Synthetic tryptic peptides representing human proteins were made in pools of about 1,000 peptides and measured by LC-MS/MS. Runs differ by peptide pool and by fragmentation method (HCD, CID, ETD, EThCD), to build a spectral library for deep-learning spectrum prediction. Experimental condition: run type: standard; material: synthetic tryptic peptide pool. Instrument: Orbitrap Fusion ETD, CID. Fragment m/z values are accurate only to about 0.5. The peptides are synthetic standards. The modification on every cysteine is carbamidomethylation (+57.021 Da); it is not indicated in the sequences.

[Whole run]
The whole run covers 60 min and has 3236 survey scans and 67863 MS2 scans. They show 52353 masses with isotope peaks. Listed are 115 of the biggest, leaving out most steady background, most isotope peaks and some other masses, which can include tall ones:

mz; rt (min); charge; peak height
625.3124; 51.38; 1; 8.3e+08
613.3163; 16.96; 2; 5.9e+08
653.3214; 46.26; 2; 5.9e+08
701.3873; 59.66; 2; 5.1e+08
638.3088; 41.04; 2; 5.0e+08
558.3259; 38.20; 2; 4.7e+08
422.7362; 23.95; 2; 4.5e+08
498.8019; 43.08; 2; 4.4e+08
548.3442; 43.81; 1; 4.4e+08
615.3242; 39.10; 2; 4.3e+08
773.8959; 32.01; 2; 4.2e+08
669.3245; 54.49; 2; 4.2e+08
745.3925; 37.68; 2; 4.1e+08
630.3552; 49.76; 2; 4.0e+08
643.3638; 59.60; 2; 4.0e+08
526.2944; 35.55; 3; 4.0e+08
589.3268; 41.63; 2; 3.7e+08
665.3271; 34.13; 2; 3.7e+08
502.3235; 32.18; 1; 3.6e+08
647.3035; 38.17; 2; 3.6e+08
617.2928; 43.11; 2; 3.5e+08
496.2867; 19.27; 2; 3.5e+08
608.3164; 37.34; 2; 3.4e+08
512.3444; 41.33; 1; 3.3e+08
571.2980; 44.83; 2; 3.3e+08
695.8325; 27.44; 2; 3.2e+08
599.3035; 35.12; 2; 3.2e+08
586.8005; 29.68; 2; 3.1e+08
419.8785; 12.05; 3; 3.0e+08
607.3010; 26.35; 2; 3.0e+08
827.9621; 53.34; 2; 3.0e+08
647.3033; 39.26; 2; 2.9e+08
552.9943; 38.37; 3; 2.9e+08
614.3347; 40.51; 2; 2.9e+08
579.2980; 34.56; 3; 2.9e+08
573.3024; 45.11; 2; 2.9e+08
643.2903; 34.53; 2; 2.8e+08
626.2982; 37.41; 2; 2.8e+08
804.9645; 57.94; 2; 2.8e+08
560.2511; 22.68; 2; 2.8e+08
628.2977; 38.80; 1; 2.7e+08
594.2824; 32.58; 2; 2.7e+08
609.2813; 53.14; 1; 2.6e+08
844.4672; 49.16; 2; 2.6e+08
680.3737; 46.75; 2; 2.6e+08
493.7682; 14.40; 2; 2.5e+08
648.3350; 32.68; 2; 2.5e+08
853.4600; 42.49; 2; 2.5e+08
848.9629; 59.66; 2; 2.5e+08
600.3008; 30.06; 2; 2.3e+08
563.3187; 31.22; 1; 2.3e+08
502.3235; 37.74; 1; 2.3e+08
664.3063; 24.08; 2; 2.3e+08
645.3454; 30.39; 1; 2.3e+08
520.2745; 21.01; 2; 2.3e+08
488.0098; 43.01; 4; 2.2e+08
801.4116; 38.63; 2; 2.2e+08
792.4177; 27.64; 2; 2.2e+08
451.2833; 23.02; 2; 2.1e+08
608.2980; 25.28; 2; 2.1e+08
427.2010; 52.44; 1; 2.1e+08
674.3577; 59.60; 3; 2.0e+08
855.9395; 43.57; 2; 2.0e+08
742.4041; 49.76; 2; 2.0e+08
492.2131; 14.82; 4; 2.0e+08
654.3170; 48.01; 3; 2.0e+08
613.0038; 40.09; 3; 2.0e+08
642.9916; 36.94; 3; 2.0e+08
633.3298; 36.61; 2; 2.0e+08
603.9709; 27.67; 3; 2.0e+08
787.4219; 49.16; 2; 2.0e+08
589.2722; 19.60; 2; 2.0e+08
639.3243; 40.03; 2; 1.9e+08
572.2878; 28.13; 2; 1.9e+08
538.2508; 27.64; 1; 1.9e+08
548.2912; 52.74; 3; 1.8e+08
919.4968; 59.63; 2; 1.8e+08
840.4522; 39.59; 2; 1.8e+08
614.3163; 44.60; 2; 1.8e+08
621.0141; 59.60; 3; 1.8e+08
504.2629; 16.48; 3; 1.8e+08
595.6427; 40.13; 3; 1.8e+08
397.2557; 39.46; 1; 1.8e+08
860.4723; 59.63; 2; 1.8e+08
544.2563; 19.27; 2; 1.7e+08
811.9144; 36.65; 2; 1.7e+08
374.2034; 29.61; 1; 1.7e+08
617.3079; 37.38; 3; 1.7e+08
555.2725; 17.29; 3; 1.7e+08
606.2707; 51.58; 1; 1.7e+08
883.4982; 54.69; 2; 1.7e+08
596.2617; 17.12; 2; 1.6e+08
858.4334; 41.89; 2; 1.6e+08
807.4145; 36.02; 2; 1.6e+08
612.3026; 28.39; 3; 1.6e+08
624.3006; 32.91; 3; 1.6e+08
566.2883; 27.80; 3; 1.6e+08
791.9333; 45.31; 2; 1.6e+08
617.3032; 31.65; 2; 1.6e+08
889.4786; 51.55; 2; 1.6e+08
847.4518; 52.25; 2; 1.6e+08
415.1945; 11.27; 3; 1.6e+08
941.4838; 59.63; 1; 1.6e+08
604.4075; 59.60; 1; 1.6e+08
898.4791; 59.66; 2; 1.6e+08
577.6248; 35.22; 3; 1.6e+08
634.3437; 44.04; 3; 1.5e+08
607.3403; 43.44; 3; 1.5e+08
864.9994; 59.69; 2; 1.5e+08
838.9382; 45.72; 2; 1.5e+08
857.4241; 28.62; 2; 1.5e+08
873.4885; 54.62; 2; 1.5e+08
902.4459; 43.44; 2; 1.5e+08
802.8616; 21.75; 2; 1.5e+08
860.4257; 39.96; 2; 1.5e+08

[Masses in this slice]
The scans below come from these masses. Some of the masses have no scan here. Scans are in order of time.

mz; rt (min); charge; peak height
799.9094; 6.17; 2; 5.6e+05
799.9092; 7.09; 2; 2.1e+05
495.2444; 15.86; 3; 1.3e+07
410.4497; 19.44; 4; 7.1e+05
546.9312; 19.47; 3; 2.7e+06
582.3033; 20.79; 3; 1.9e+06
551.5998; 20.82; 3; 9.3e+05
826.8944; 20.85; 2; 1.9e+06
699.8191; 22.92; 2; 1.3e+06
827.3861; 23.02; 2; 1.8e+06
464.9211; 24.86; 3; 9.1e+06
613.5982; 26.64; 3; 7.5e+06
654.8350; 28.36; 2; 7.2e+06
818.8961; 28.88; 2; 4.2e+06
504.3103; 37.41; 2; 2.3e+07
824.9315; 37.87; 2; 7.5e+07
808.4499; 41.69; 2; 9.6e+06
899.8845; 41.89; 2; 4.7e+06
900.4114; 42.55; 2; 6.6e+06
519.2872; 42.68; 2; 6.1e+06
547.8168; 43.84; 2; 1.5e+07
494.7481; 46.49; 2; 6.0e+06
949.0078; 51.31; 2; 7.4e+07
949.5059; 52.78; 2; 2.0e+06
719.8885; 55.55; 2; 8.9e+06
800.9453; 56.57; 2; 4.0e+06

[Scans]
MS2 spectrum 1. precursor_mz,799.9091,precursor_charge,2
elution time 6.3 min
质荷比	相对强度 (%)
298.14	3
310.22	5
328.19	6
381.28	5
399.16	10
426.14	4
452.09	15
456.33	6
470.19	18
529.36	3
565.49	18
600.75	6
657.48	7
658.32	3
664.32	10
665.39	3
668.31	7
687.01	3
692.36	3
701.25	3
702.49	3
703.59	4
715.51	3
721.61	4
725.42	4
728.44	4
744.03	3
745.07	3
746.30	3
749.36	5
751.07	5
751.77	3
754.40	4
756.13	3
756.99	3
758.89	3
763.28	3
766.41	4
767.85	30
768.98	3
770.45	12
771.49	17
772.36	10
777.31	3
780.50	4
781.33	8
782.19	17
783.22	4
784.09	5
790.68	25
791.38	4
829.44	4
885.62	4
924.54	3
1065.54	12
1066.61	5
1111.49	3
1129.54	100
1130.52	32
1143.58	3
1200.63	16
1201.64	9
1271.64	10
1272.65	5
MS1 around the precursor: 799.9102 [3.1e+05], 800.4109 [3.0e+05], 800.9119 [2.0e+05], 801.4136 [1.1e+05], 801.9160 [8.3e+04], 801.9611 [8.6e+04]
Match: TPEAAPM(ox)DLNSPVLK
Estimated confidence: 99%
Identified fragments: 456.33 -> y(4) | 657.48 -> y(6) | 770.45 -> y(7) | 885.62 -> y(8) | 1129.54 -> y(10) | 565.49 -> y(10)++ | 1200.63 -> y(11) | 600.75 -> y(11)++ | 1271.64 -> y(12) | 749.36 -> y(14)++ | 328.19 -> b(3) | 399.16 -> b(4) | 470.19 -> b(5) | 829.44 -> b(8) | 1143.58 -> b(11) | 1111.49 -> y(10)-H2O | 310.22 -> b(3)-H2O | 381.28 -> b(4)-H2O | 452.09 -> b(5)-H2O | 790.68 -> parent-H2O++ | 658.32 -> y(6) M+1 | 1130.52 -> y(10) M+1 | 1201.64 -> y(11) M+1 | 1272.65 -> y(12) M+1

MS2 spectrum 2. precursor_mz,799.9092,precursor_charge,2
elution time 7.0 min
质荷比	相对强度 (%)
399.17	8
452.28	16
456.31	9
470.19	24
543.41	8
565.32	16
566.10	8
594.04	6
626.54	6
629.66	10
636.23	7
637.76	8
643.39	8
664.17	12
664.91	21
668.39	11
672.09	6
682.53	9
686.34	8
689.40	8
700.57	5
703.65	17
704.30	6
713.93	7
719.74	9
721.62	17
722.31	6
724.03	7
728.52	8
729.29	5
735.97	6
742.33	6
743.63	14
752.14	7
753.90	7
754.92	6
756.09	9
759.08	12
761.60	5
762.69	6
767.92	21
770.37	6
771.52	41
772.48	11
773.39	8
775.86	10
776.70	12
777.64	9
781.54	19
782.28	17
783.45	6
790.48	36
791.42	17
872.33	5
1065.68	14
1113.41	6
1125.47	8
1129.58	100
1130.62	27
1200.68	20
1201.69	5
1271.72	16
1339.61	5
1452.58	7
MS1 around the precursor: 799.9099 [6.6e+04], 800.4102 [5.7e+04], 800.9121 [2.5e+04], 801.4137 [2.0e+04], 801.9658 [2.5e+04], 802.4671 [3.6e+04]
The same precursor as scan 1. Recurring here: that scan's b(4), b(5), y(4), y(7), y(10), y(10)++, y(11) and y(12).
Match: TPEAAPM(ox)DLNSPVLK
Estimated confidence: 99%
Identified fragments: 456.31 -> y(4) | 543.41 -> y(5) | 770.37 -> y(7) | 1129.58 -> y(10) | 565.32 -> y(10)++ | 1200.68 -> y(11) | 1271.72 -> y(12) | 399.17 -> b(4) | 470.19 -> b(5) | 1339.61 -> b(13) | 1452.58 -> b(14) | 452.28 -> b(5)-H2O | 1125.47 -> b(11)-H2O | 686.34 -> a(7) | 790.48 -> parent-H2O++ | 1130.62 -> y(10) M+1 | 1201.69 -> y(11) M+1

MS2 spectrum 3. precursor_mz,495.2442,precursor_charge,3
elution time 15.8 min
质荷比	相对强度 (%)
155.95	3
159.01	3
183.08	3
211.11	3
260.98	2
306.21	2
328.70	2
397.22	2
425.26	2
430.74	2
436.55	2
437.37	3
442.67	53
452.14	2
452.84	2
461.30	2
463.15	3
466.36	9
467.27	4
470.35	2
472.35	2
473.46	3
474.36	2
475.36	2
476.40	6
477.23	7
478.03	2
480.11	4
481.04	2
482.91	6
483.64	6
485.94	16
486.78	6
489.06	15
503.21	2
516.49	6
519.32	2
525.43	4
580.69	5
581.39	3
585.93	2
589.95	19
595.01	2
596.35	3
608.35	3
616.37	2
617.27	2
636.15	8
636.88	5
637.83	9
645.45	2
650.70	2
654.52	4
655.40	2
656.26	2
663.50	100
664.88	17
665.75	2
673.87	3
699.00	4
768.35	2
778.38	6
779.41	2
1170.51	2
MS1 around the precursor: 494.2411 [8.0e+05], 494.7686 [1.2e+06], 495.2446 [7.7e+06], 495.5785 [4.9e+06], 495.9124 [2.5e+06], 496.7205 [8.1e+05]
Match: SAFEQQHHHLLH
Estimated confidence: 99%
Identified fragments: 155.95 -> y(1) | 397.22 -> y(6)++ | 525.43 -> y(8)++ | 589.95 -> y(9)++ | 663.50 -> y(10)++ | 442.67 -> y(10)+++ | 699.00 -> y(11)++ | 466.36 -> y(11)+++ | 159.01 -> b(2) | 608.35 -> b(10)++ | 664.88 -> b(11)++

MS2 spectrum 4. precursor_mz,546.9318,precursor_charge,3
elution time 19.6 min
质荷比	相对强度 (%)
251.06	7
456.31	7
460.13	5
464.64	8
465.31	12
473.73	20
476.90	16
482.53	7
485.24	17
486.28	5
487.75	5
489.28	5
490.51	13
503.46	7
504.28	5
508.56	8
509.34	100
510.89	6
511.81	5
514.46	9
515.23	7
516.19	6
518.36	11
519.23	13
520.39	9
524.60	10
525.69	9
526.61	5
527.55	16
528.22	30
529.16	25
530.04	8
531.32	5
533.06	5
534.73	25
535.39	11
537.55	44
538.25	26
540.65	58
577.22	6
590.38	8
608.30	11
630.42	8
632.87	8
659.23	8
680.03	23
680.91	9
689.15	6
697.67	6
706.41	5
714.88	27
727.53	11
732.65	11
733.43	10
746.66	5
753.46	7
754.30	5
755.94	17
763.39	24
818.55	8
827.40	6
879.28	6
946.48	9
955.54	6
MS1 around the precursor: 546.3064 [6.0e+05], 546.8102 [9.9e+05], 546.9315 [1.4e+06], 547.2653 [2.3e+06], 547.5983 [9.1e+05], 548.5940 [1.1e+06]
Match: LPFQHHGYSGPNER
Estimated confidence: 99%
Identified fragments: 659.23 -> y(6) | 879.28 -> y(8) | 577.22 -> y(10)++ | 714.88 -> y(12)++ | 763.39 -> y(13)++ | 534.73 -> b(9)++

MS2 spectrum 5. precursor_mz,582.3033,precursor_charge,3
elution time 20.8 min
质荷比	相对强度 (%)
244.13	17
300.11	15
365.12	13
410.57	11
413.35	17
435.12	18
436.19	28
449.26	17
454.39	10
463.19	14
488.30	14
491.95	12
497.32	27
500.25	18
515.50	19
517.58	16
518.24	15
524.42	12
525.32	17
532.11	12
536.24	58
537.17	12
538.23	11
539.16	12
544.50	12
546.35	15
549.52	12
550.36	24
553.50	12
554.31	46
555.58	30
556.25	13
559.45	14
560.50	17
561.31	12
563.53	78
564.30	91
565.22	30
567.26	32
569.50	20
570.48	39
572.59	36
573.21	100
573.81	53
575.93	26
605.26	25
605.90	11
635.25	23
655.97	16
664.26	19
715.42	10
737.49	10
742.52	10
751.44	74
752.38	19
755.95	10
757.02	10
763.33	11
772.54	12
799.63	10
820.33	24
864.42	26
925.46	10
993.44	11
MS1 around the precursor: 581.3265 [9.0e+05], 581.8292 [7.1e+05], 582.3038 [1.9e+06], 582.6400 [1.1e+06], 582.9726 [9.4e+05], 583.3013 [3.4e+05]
Match: KAQLQEQVGQVTCQK
Estimated confidence: 99%
Identified fragments: 435.12 -> y(3) | 536.24 -> y(4) | 635.25 -> y(5) | 763.33 -> y(6) | 820.33 -> y(7) | 410.57 -> y(7)++ | 524.42 -> y(9)++ | 925.46 -> b(8) | 463.19 -> b(8)++ | 491.95 -> b(9)++ | 555.58 -> b(10)++ | 605.26 -> b(11)++ | 655.97 -> b(12)++ | 454.39 -> b(8)-H2O++ | 300.11 -> a(3) | 537.17 -> y(4) M+1

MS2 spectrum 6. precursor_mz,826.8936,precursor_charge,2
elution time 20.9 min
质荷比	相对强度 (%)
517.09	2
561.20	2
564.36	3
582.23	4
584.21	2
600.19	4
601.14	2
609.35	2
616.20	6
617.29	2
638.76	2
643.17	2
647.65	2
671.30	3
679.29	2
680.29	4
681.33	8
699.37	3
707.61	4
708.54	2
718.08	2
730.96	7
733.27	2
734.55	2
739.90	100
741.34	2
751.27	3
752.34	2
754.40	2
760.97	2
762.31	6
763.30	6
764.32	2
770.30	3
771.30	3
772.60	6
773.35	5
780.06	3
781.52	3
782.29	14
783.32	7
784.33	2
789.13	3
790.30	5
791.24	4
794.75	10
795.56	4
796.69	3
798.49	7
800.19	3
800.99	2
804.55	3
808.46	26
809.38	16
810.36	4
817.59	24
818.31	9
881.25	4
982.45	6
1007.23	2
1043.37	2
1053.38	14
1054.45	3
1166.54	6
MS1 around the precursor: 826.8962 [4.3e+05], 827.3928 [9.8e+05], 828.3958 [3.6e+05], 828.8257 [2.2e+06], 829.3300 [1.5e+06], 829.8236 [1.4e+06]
Match: SSPSQIATVTGNM(ox)ESK
Estimated confidence: 99%
Identified fragments: 681.33 -> y(6) | 782.29 -> y(7) | 982.45 -> y(9) | 1053.38 -> y(10) | 1166.54 -> y(11) | 739.90 -> y(14)++ | 600.19 -> b(6) | 671.30 -> b(7) | 582.23 -> b(6)-H2O | 754.40 -> b(8)-H2O | 817.59 -> parent-H2O++ | 601.14 -> b(6) M+1 | 1054.45 -> y(10) M+1

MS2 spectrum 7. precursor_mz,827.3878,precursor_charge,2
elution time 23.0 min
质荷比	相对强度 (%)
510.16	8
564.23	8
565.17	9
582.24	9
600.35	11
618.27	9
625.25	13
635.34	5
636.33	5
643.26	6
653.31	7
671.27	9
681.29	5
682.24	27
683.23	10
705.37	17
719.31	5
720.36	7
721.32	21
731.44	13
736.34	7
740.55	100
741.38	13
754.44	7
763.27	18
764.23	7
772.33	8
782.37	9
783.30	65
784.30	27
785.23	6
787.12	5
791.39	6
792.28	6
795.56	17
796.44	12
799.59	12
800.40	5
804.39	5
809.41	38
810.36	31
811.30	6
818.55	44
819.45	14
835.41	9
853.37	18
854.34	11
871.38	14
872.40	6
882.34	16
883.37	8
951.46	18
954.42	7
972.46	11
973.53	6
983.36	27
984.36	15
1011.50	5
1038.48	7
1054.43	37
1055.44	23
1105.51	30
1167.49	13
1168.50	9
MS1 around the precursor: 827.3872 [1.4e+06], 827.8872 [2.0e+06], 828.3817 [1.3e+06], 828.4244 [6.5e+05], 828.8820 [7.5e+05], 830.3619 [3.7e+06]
Match: SSPSQIATVTGN(deam)M(ox)ESK
Estimated confidence: 98%
Identified fragments: 510.16 -> y(4) | 625.25 -> y(5) | 682.24 -> y(6) | 783.30 -> y(7) | 882.34 -> y(8) | 983.36 -> y(9) | 1054.43 -> y(10) | 1167.49 -> y(11) | 740.55 -> y(14)++ | 600.35 -> b(6) | 671.27 -> b(7) | 772.33 -> b(8) | 871.38 -> b(9) | 972.46 -> b(10) | 582.24 -> b(6)-H2O | 653.31 -> b(7)-H2O | 853.37 -> b(9)-H2O | 954.42 -> b(10)-H2O | 1011.50 -> b(11)-H2O | 643.26 -> a(7) | 818.55 -> parent-H2O++ | 683.23 -> y(6) M+1 | 784.30 -> y(7) M+1 | 872.40 -> b(9) M+1 | 883.37 -> y(8) M+1 | 973.53 -> b(10) M+1 | 984.36 -> y(9) M+1 | 1055.44 -> y(10) M+1 | 1168.50 -> y(11) M+1

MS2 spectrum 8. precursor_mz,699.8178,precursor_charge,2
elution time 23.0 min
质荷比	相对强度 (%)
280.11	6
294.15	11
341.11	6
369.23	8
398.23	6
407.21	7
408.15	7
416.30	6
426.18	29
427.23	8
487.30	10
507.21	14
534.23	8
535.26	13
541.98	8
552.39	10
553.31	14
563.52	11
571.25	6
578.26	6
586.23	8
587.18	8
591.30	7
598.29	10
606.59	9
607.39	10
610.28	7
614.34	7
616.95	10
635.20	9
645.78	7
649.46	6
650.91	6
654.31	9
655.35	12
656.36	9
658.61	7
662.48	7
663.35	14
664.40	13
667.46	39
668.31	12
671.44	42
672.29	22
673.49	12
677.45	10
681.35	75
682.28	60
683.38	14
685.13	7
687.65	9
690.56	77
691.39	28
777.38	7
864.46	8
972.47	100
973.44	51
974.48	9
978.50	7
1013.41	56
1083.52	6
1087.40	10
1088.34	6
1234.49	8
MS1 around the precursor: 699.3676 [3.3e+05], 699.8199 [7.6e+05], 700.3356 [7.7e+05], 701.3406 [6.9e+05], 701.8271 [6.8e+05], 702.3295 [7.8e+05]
Match: EGSM(ox)NSNQQLFK
Estimated confidence: 99%
Identified fragments: 294.15 -> y(2) | 407.21 -> y(3) | 663.35 -> y(5) | 777.38 -> y(6) | 864.46 -> y(7) | 978.50 -> y(8) | 563.52 -> y(9)++ | 635.20 -> y(11)++ | 1087.40 -> b(10)-H2O | 1234.49 -> b(11)-H2O | 507.21 -> a(5) | 535.26 -> y(4) or b(5) | 690.56 -> parent-H2O++

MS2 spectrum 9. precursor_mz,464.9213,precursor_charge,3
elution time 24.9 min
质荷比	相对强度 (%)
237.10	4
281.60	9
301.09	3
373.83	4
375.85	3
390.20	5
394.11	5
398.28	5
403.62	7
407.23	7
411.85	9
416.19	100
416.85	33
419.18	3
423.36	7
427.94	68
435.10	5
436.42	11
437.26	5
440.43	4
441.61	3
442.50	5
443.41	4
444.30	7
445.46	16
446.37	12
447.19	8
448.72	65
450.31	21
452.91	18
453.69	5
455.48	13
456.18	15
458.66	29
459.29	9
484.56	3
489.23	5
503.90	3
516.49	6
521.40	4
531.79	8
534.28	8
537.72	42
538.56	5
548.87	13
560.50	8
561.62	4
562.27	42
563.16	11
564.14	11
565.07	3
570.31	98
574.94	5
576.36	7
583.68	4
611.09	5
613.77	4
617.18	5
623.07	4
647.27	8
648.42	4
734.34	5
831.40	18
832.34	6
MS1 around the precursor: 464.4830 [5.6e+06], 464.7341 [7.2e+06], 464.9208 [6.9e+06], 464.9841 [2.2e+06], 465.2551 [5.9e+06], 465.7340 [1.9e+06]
Match: EVHVPPSSAVSGVK
Estimated confidence: 85%
Identified fragments: 390.20 -> y(4) | 489.23 -> y(5) | 647.27 -> y(7) | 734.34 -> y(8) | 831.40 -> y(9) | 416.19 -> y(9)++ | 562.27 -> b(5) | 281.60 -> b(5)++ | 452.91 -> b(9)++ | 534.28 -> a(5) | 459.29 -> parent-H2O+++ | 563.16 -> b(5) M+1 | 648.42 -> y(7) M+1 | 832.34 -> y(9) M+1

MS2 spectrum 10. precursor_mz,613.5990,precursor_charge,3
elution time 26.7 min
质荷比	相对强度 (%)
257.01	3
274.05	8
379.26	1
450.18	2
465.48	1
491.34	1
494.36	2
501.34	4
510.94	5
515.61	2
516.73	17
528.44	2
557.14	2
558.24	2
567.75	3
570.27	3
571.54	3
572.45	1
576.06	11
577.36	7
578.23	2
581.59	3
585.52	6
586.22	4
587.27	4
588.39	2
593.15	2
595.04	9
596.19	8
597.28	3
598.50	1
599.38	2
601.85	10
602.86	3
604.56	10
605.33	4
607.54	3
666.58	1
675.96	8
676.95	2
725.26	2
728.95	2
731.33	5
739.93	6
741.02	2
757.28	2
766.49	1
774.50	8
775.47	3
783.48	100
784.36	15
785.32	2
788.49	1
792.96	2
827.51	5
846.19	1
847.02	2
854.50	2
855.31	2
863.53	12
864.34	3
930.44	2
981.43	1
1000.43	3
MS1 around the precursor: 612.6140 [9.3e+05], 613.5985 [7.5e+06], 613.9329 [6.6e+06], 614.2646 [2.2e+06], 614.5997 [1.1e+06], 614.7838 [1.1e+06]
Match: LCSQESFTEGLHCDR
Estimated confidence: 99%
Identified fragments: 757.28 -> y(6) | 494.36 -> y(8)++ | 567.75 -> y(9)++ | 675.96 -> y(11)++ | 739.93 -> y(12)++ | 783.48 -> y(13)++ | 863.53 -> y(14)++ | 576.06 -> y(14)+++ | 274.05 -> b(2) | 516.73 -> y(13)-H2O+++

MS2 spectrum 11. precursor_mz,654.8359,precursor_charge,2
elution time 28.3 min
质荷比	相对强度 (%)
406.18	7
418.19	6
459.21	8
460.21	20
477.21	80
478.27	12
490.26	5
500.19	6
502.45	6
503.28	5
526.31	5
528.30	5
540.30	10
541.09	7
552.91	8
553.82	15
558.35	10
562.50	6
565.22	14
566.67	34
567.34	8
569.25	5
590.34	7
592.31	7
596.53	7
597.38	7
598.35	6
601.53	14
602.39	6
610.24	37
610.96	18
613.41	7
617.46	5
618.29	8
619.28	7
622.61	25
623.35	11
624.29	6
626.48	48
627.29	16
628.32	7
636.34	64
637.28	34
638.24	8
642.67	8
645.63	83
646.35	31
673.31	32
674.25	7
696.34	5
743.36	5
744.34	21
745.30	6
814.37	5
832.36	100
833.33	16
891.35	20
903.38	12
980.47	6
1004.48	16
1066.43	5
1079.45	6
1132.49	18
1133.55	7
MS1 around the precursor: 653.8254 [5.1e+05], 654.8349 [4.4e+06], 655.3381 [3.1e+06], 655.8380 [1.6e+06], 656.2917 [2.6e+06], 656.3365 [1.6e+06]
Match: KNYAPVAM(ox)LQSA
Estimated confidence: 99%
Identified fragments: 418.19 -> y(4) | 565.22 -> y(5) | 636.34 -> y(6) | 832.36 -> y(8) | 903.38 -> y(9) | 1066.43 -> y(10) | 406.18 -> b(3) | 477.21 -> b(4) | 673.31 -> b(6) | 744.34 -> b(7) | 891.35 -> b(8) | 1004.48 -> b(9) | 1132.49 -> b(10) | 566.67 -> b(10)++ | 610.24 -> b(11)++ | 618.29 -> y(6)-H2O | 814.37 -> y(8)-H2O | 459.21 -> b(4)-H2O | 460.21 -> b(4)-NH3 | 645.63 -> parent-H2O++ | 478.27 -> b(4) M+1 | 637.28 -> y(6) M+1 | 674.25 -> b(6) M+1 | 745.30 -> b(7) M+1 | 833.33 -> y(8) M+1 | 1133.55 -> b(10) M+1

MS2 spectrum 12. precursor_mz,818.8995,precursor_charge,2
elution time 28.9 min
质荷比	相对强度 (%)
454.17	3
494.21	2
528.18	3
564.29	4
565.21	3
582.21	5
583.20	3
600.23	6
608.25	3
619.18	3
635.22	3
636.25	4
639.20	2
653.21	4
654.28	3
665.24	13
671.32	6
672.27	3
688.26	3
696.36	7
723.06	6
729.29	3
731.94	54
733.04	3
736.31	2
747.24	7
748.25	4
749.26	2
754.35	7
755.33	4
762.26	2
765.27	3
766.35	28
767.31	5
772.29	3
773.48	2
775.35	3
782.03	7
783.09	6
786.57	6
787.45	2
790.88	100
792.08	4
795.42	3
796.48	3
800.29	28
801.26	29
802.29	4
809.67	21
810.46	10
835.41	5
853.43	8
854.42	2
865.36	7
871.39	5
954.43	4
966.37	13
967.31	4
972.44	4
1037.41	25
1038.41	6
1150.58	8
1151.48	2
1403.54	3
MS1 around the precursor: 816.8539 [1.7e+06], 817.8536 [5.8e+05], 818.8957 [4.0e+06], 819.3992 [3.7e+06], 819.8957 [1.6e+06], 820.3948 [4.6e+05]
Relative to scan 6, the neutral mass is about 15.99 Da lighter. The peaks in common include that scan's b(6) and b(7). Moved by the same mass: that scan's y(6) to 665.24, y(7) to 766.35, y(9) to 966.37, y(10) to 1037.41, y(11) to 1150.58.
Match: SSPSQIATVTGNMESK
Estimated confidence: 99%
Identified fragments: 494.21 -> y(4) | 608.25 -> y(5) | 665.24 -> y(6) | 766.35 -> y(7) | 865.36 -> y(8) | 966.37 -> y(9) | 1037.41 -> y(10) | 1150.58 -> y(11) | 731.94 -> y(14)++ | 775.35 -> y(15)++ | 600.23 -> b(6) | 671.32 -> b(7) | 772.29 -> b(8) | 871.39 -> b(9) | 972.44 -> b(10) | 1403.54 -> b(14) | 582.21 -> b(6)-H2O | 653.21 -> b(7)-H2O | 754.35 -> b(8)-H2O | 853.43 -> b(9)-H2O | 954.43 -> b(10)-H2O | 809.67 -> parent-H2O++ | 672.27 -> b(7) M+1 | 767.31 -> y(7) M+1 | 967.31 -> y(9) M+1 | 1038.41 -> y(10) M+1 | 1151.48 -> y(11) M+1

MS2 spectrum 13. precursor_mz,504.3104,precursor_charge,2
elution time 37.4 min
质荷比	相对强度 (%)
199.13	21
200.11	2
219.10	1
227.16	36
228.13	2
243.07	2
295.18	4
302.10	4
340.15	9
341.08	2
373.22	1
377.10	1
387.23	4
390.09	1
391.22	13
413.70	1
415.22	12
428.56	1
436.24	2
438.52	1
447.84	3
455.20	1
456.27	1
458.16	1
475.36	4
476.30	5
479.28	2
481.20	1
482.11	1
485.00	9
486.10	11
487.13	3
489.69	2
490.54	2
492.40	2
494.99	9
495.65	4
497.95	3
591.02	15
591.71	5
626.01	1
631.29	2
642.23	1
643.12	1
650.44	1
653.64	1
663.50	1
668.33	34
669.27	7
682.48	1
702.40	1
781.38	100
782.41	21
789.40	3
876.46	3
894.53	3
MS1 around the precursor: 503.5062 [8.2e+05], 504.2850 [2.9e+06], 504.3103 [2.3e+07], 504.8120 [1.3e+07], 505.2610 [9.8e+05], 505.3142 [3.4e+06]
Match: LLIYKASSL
Estimated confidence: 99%
Identified fragments: 668.33 -> y(6) | 781.38 -> y(7) | 391.22 -> y(7)++ | 894.53 -> y(8) | 447.84 -> y(8)++ | 227.16 -> b(2) | 340.15 -> b(3) | 789.40 -> b(7) | 199.13 -> a(2) | 475.36 -> a(4) | 494.99 -> parent-H2O++ | 669.27 -> y(6) M+1 | 782.41 -> y(7) M+1

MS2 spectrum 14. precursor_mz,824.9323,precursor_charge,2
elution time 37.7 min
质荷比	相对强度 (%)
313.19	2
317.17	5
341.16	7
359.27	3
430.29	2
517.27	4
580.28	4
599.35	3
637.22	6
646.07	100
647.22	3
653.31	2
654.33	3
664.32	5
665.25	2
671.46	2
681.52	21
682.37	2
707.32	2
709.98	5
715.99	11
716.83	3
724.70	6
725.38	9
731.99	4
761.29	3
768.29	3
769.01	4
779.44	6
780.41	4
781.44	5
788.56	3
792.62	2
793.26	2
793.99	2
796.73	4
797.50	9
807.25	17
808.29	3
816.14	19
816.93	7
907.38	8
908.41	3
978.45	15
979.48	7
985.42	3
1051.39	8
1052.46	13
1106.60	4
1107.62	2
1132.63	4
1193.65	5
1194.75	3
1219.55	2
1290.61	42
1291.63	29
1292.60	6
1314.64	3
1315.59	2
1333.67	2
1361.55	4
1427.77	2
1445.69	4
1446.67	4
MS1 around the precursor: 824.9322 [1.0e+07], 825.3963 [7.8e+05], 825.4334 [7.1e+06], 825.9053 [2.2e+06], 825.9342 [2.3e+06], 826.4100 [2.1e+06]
Match: LSSAPSQAQDFSILGK
Estimated confidence: 99%
Identified fragments: 317.17 -> y(3) | 430.29 -> y(4) | 517.27 -> y(5) | 664.32 -> y(6) | 779.44 -> y(7) | 907.38 -> y(8) | 978.45 -> y(9) | 1106.60 -> y(10) | 1193.65 -> y(11) | 1290.61 -> y(12) | 646.07 -> y(12)++ | 681.52 -> y(13)++ | 768.29 -> y(15)++ | 359.27 -> b(4) | 985.42 -> b(10) | 1219.55 -> b(12) | 1445.69 -> b(14) | 761.29 -> y(7)-H2O | 715.99 -> y(14)-H2O++ | 341.16 -> b(4)-H2O | 653.31 -> b(7)-H2O | 654.33 -> b(7)-NH3 | 1314.64 -> b(13)-H2O | 816.14 -> parent-H2O++ | 665.25 -> y(6) M+1 | 780.41 -> y(7) M+1 | 908.41 -> y(8) M+1 | 979.48 -> y(9) M+1 | 1107.62 -> y(10) M+1 | 1194.75 -> y(11) M+1 | 1291.63 -> y(12) M+1 | 1446.67 -> b(14) M+1

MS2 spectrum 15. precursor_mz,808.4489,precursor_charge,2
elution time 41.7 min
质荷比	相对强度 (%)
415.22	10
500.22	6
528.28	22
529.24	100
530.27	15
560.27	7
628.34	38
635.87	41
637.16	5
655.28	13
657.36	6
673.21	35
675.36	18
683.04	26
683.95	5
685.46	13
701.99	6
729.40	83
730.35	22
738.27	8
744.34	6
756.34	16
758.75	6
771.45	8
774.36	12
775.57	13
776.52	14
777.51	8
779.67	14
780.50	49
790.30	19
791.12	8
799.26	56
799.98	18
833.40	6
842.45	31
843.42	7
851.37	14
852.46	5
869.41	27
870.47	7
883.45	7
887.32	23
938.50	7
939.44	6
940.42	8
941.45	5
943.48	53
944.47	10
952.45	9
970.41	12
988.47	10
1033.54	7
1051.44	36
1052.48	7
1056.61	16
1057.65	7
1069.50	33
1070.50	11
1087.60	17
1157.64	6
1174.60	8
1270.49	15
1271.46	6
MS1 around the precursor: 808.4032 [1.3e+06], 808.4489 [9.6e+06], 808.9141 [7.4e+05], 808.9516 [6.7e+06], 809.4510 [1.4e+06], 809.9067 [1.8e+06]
Match: LEDTTLTITVPAVSR
Estimated confidence: 99%
Identified fragments: 529.24 -> y(5) | 628.34 -> y(6) | 729.40 -> y(7) | 842.45 -> y(8) | 943.48 -> y(9) | 1056.61 -> y(10) | 1157.64 -> y(11) | 560.27 -> b(5) | 673.21 -> b(6) | 774.36 -> b(7) | 887.32 -> b(8) | 988.47 -> b(9) | 1087.60 -> b(10) | 415.22 -> y(4)-NH3 | 655.28 -> b(6)-H2O | 756.34 -> b(7)-H2O | 869.41 -> b(8)-H2O | 970.41 -> b(9)-H2O | 1069.50 -> b(10)-H2O | 799.26 -> parent-H2O++ | 530.27 -> y(5) M+1 | 730.35 -> y(7) M+1 | 843.42 -> y(8) M+1 | 870.47 -> b(8)-H2O M+1 | 944.47 -> y(9) M+1 | 1057.65 -> y(10) M+1 | 1070.50 -> b(10)-H2O M+1

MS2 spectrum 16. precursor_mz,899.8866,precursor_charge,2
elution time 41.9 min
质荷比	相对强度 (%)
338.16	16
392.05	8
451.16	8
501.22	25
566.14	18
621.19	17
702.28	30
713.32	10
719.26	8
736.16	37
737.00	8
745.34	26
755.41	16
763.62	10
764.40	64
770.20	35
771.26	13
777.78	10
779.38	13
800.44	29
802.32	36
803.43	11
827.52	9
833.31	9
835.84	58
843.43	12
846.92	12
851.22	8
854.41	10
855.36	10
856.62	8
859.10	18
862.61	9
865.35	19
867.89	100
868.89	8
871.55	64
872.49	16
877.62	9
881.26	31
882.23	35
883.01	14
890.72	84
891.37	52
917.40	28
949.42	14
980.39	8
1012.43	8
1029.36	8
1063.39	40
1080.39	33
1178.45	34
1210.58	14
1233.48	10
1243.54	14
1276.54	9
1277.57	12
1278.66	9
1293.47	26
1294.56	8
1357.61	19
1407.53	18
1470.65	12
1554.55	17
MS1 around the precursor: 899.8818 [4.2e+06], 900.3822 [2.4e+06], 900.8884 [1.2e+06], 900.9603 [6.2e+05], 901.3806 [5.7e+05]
Match: PFFNDDNM(ox)GPFYYR
Estimated confidence: 90%
Identified fragments: 338.16 -> y(2) | 501.22 -> y(3) | 745.34 -> y(5) | 802.32 -> y(6) | 949.42 -> y(7) | 1063.39 -> y(8) | 1178.45 -> y(9) | 1293.47 -> y(10) | 1407.53 -> y(11) | 1554.55 -> y(12) | 777.78 -> y(12)++ | 851.22 -> y(13)++ | 392.05 -> b(3) | 621.19 -> b(5) | 736.16 -> b(6) | 719.26 -> b(6)-NH3 | 833.31 -> b(7)-NH3 | 980.39 -> b(8)-NH3 | 890.72 -> parent-H2O++ | 737.00 -> b(6) M+1 | 803.43 -> y(6) M+1 | 1294.56 -> y(10) M+1

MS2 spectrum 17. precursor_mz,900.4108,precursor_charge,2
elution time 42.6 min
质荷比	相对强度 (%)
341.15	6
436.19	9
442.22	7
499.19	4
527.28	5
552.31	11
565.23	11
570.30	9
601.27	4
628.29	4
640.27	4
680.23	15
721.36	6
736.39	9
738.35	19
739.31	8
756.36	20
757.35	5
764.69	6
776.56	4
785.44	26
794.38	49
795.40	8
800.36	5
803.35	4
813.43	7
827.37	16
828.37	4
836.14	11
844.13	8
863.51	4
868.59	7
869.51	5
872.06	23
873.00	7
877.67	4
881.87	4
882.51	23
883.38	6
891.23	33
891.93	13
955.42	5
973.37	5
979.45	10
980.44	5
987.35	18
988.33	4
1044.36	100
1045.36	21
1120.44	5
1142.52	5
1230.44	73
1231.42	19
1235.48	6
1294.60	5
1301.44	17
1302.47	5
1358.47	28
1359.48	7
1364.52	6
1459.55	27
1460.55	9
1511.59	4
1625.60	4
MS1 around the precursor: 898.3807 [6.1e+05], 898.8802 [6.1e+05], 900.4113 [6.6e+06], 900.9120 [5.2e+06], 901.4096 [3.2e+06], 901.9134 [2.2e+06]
Match: LVQTGAWGCFDEFNR
Estimated confidence: 99%
Identified fragments: 436.19 -> y(3) | 565.23 -> y(4) | 680.23 -> y(5) | 827.37 -> y(6) | 987.35 -> y(7) | 1044.36 -> y(8) | 1230.44 -> y(9) | 1301.44 -> y(10) | 1358.47 -> y(11) | 1459.55 -> y(12) | 794.38 -> y(13)++ | 341.15 -> b(3) | 442.22 -> b(4) | 499.19 -> b(5) | 570.30 -> b(6) | 756.36 -> b(7) | 813.43 -> b(8) | 973.37 -> b(9) | 1120.44 -> b(10) | 1235.48 -> b(11) | 1364.52 -> b(12) | 1511.59 -> b(13) | 1625.60 -> b(14) | 552.31 -> b(6)-H2O | 738.35 -> b(7)-H2O | 955.42 -> b(9)-H2O | 785.44 -> y(13)-H2O++ or a(8) | 891.23 -> parent-H2O++ | 757.35 -> b(7) M+1 | 828.37 -> y(6) M+1 | 988.33 -> y(7) M+1 | 1045.36 -> y(8) M+1 | 1231.42 -> y(9) M+1 | 1302.47 -> y(10) M+1 | 1359.48 -> y(11) M+1 | 1460.55 -> y(12) M+1

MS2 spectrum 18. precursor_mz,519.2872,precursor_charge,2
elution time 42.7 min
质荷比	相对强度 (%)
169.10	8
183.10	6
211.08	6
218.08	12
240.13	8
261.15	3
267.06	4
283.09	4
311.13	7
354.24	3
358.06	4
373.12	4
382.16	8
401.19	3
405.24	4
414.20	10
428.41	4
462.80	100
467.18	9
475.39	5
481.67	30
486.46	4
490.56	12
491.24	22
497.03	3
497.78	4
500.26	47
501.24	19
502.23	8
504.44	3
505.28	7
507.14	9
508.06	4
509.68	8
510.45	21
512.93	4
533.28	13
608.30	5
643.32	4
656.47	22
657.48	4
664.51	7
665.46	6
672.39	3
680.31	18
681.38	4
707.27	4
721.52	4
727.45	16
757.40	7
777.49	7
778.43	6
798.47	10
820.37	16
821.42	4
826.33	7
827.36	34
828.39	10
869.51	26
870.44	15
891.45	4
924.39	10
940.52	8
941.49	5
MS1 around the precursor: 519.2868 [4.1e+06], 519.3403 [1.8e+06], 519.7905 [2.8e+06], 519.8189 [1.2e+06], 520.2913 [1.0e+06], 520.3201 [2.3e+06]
Match: LPFFSVEAK
Estimated confidence: 99%
Identified fragments: 218.08 -> y(2) | 533.28 -> y(5) | 267.06 -> y(5)++ | 680.31 -> y(6) | 827.36 -> y(7) | 414.20 -> y(7)++ | 924.39 -> y(8) | 462.80 -> y(8)++ | 211.08 -> b(2) | 505.28 -> b(4) | 820.37 -> b(7) | 891.45 -> b(8) | 183.10 -> a(2) | 510.45 -> parent-H2O++ | 681.38 -> y(6) M+1 | 821.42 -> b(7) M+1 | 828.39 -> y(7) M+1

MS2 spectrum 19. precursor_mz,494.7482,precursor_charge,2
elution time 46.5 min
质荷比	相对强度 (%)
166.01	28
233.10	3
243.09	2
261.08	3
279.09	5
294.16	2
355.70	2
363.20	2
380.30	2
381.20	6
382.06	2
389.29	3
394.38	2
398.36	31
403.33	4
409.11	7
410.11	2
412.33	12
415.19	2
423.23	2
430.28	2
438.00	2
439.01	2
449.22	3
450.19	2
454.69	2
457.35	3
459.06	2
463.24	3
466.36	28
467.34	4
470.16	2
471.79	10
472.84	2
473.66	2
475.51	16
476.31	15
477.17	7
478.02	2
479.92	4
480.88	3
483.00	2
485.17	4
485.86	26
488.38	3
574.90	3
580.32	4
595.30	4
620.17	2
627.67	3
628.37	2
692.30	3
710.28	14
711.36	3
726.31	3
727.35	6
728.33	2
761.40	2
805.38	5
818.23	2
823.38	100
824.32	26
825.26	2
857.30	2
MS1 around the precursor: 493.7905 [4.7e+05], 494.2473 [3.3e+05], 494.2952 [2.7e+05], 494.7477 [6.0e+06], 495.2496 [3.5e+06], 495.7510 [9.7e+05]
Match: LGTHWDIF
Estimated confidence: 99%
Identified fragments: 166.01 -> y(1) | 279.09 -> y(2) | 580.32 -> y(4) | 409.11 -> b(4) | 595.30 -> b(5) | 710.28 -> b(6) | 823.38 -> b(7) | 412.33 -> b(7)++ | 261.08 -> y(2)-H2O | 692.30 -> b(6)-H2O | 805.38 -> b(7)-H2O | 381.20 -> a(4) | 485.86 -> parent-H2O++ | 410.11 -> b(4) M+1 | 711.36 -> b(6) M+1 | 824.32 -> b(7) M+1

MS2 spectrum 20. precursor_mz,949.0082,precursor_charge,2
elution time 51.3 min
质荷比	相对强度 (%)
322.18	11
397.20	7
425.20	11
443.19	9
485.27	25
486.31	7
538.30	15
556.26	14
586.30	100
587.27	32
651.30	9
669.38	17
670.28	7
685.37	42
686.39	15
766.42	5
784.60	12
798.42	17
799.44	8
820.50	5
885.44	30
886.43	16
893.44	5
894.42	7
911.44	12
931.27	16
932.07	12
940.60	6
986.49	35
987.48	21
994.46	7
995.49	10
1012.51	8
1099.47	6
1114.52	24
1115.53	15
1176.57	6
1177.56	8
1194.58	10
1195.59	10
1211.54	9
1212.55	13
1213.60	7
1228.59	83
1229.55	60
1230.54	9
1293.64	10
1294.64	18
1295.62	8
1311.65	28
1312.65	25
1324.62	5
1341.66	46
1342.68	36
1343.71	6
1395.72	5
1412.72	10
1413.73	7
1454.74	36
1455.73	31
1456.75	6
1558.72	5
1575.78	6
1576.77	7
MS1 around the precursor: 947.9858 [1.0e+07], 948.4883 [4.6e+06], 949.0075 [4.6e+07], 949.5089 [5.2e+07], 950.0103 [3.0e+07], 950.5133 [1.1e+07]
Match: EEAILLNQTSLVTYFR
Estimated confidence: 99%
Identified fragments: 322.18 -> y(2) | 485.27 -> y(3) | 586.30 -> y(4) | 685.37 -> y(5) | 798.42 -> y(6) | 885.44 -> y(7) | 986.49 -> y(8) | 1114.52 -> y(9) | 1228.59 -> y(10) | 1341.66 -> y(11) | 1454.74 -> y(12) | 784.60 -> y(13)++ | 443.19 -> b(4) | 556.26 -> b(5) | 669.38 -> b(6) | 911.44 -> b(8) | 1012.51 -> b(9) | 1099.47 -> b(10) | 1212.55 -> b(11) | 1311.65 -> b(12) | 1412.72 -> b(13) | 1575.78 -> b(14) | 1211.54 -> y(10)-NH3 | 1324.62 -> y(11)-NH3 | 425.20 -> b(4)-H2O | 538.30 -> b(5)-H2O | 651.30 -> b(6)-H2O | 766.42 -> b(7)-NH3 | 893.44 -> b(8)-H2O | 894.42 -> b(8)-NH3 | 994.46 -> b(9)-H2O | 995.49 -> b(9)-NH3 | 1194.58 -> b(11)-H2O | 1293.64 -> b(12)-H2O | 1294.64 -> b(12)-NH3 | 1395.72 -> b(13)-NH3 | 1558.72 -> b(14)-NH3 | 486.31 -> y(3) M+1 | 587.27 -> y(4) M+1 | 670.28 -> b(6) M+1 | 686.39 -> y(5) M+1 | 799.44 -> y(6) M+1 | 886.43 -> y(7) M+1 | 987.48 -> y(8) M+1 | 1115.53 -> y(9) M+1 | 1213.60 -> b(11) M+1 | 1229.55 -> y(10) M+1 | 1295.62 -> b(12)-NH3 M+1 | 1312.65 -> b(12) M+1 | 1342.68 -> y(11) M+1 | 1413.73 -> b(13) M+1 | 1455.73 -> y(12) M+1 | 1576.77 -> b(14) M+1

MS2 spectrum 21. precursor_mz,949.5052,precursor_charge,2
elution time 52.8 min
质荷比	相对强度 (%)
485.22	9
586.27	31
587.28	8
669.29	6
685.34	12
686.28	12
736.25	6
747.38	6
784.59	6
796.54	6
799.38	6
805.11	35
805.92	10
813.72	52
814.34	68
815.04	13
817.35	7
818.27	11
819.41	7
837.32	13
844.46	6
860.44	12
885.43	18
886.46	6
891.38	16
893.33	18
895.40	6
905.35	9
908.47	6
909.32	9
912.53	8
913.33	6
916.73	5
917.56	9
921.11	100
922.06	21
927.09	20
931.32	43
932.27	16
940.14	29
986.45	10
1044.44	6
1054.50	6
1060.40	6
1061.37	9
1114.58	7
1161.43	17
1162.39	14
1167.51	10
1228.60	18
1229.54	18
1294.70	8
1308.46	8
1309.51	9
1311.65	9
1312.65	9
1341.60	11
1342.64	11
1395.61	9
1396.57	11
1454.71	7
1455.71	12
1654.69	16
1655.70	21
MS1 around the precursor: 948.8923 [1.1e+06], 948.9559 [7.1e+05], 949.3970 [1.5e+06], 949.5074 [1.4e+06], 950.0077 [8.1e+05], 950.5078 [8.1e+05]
Against scan 20, this peptide measures about 0.99 Da heavier. Shared peaks include that scan's b(6), y(3), y(4), y(5), y(7), y(8) and y(9).
Match: EEAILLN(deam)QTSLVTYFR
Estimated confidence: 75%
Lower-ranked matches: EEAILLNQTSLVTYFR selected as M+1 10%
A deamidated peptide is hard to tell from a heavier isotope of the unmodified one.
Identified fragments, taking the likeliest candidate: 485.22 -> y(3) | 586.27 -> y(4) | 685.34 -> y(5) | 885.43 -> y(7) | 986.45 -> y(8) | 1114.58 -> y(9) | 1229.54 -> y(10) | 1342.64 -> y(11) | 1455.71 -> y(12) | 669.29 -> b(6) | 912.53 -> b(8) | 895.40 -> b(8)-NH3 | 1294.70 -> b(12)-H2O | 1395.61 -> b(13)-H2O | 587.28 -> y(4) M+1 | 886.46 -> y(7) M+1

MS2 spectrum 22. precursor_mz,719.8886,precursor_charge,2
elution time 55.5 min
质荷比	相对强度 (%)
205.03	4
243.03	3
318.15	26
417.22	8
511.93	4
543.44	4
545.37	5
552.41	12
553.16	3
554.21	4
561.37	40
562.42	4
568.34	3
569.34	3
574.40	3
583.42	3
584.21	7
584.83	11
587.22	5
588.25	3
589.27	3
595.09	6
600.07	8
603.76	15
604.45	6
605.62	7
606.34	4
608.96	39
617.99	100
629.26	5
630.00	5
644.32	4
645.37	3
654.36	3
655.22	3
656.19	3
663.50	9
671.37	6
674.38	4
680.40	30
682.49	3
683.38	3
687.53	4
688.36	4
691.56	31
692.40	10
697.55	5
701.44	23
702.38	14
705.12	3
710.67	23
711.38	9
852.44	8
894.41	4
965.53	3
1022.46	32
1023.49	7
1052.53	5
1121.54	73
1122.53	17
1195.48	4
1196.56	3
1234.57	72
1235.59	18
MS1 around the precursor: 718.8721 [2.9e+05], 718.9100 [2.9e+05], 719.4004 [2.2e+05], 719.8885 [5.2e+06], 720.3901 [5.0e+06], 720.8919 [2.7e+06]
Match: DLGTSLGHLQVLW
Estimated confidence: 99%
Identified fragments: 205.03 -> y(1) | 318.15 -> y(2) | 417.22 -> y(3) | 545.37 -> y(4) | 852.44 -> y(7) | 965.53 -> y(8) | 1052.53 -> y(9) | 587.22 -> b(6) | 644.32 -> b(7) | 894.41 -> b(9) | 1022.46 -> b(10) | 1121.54 -> b(11) | 561.37 -> b(11)++ | 1234.57 -> b(12) | 617.99 -> b(12)++ | 552.41 -> b(11)-H2O++ | 608.96 -> b(12)-H2O++ | 710.67 -> parent-H2O++ | 1023.49 -> b(10) M+1 | 1122.53 -> b(11) M+1 | 1235.59 -> b(12) M+1

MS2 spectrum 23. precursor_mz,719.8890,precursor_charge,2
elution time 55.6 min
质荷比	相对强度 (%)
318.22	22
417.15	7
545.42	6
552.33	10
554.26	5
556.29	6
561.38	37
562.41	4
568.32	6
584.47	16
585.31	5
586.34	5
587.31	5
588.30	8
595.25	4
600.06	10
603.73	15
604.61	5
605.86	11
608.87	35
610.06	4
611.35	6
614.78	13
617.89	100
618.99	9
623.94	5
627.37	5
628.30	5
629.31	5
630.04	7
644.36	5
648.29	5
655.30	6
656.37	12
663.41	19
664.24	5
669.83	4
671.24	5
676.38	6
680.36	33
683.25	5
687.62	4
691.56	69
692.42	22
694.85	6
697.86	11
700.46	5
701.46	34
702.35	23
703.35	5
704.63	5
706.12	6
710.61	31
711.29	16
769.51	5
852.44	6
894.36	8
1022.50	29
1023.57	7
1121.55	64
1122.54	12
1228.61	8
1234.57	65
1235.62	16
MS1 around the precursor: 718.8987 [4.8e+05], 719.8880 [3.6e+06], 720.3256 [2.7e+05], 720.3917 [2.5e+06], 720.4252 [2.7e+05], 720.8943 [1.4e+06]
Same precursor as scan 22 and at about the same time. Shared peaks include scan 22's b(11), b(11)++, b(12), b(12)++, y(2), y(3), y(4) and y(7).
Match: DLGTSLGHLQVLW
Estimated confidence: 99%
Identified fragments: 318.22 -> y(2) | 417.15 -> y(3) | 545.42 -> y(4) | 852.44 -> y(7) | 605.86 -> y(11)++ | 587.31 -> b(6) | 644.36 -> b(7) | 894.36 -> b(9) | 1022.50 -> b(10) | 1121.55 -> b(11) | 561.38 -> b(11)++ | 1234.57 -> b(12) | 617.89 -> b(12)++ | 710.61 -> parent-H2O++ | 1023.57 -> b(10) M+1 | 1122.54 -> b(11) M+1 | 1235.62 -> b(12) M+1

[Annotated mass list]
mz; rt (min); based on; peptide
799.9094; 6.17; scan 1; TPEAAPM(ox)DLNSPVLK
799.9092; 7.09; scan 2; TPEAAPM(ox)DLNSPVLK
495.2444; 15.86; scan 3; SAFEQQHHHLLH
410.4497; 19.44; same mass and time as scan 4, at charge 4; LPFQHHGYSGPNER
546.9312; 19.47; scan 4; LPFQHHGYSGPNER
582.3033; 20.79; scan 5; KAQLQEQVGQVTCQK
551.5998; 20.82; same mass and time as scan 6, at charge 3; SSPSQIATVTGNM(ox)ESK
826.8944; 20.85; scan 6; SSPSQIATVTGNM(ox)ESK
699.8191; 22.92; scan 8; EGSM(ox)NSNQQLFK
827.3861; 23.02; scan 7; SSPSQIATVTGN(deam)M(ox)ESK
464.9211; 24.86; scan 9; EVHVPPSSAVSGVK
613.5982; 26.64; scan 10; LCSQESFTEGLHCDR
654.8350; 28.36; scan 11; KNYAPVAM(ox)LQSA
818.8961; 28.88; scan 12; SSPSQIATVTGNMESK
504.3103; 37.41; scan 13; LLIYKASSL
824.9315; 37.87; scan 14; LSSAPSQAQDFSILGK
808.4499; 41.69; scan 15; LEDTTLTITVPAVSR
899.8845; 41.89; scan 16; PFFNDDNM(ox)GPFYYR
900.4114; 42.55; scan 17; LVQTGAWGCFDEFNR
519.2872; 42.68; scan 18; LPFFSVEAK
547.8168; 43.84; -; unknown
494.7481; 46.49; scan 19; LGTHWDIF
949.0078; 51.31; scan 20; EEAILLNQTSLVTYFR
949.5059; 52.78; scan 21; EEAILLN(deam)QTSLVTYFR (uncertain)
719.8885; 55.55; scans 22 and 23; DLGTSLGHLQVLW
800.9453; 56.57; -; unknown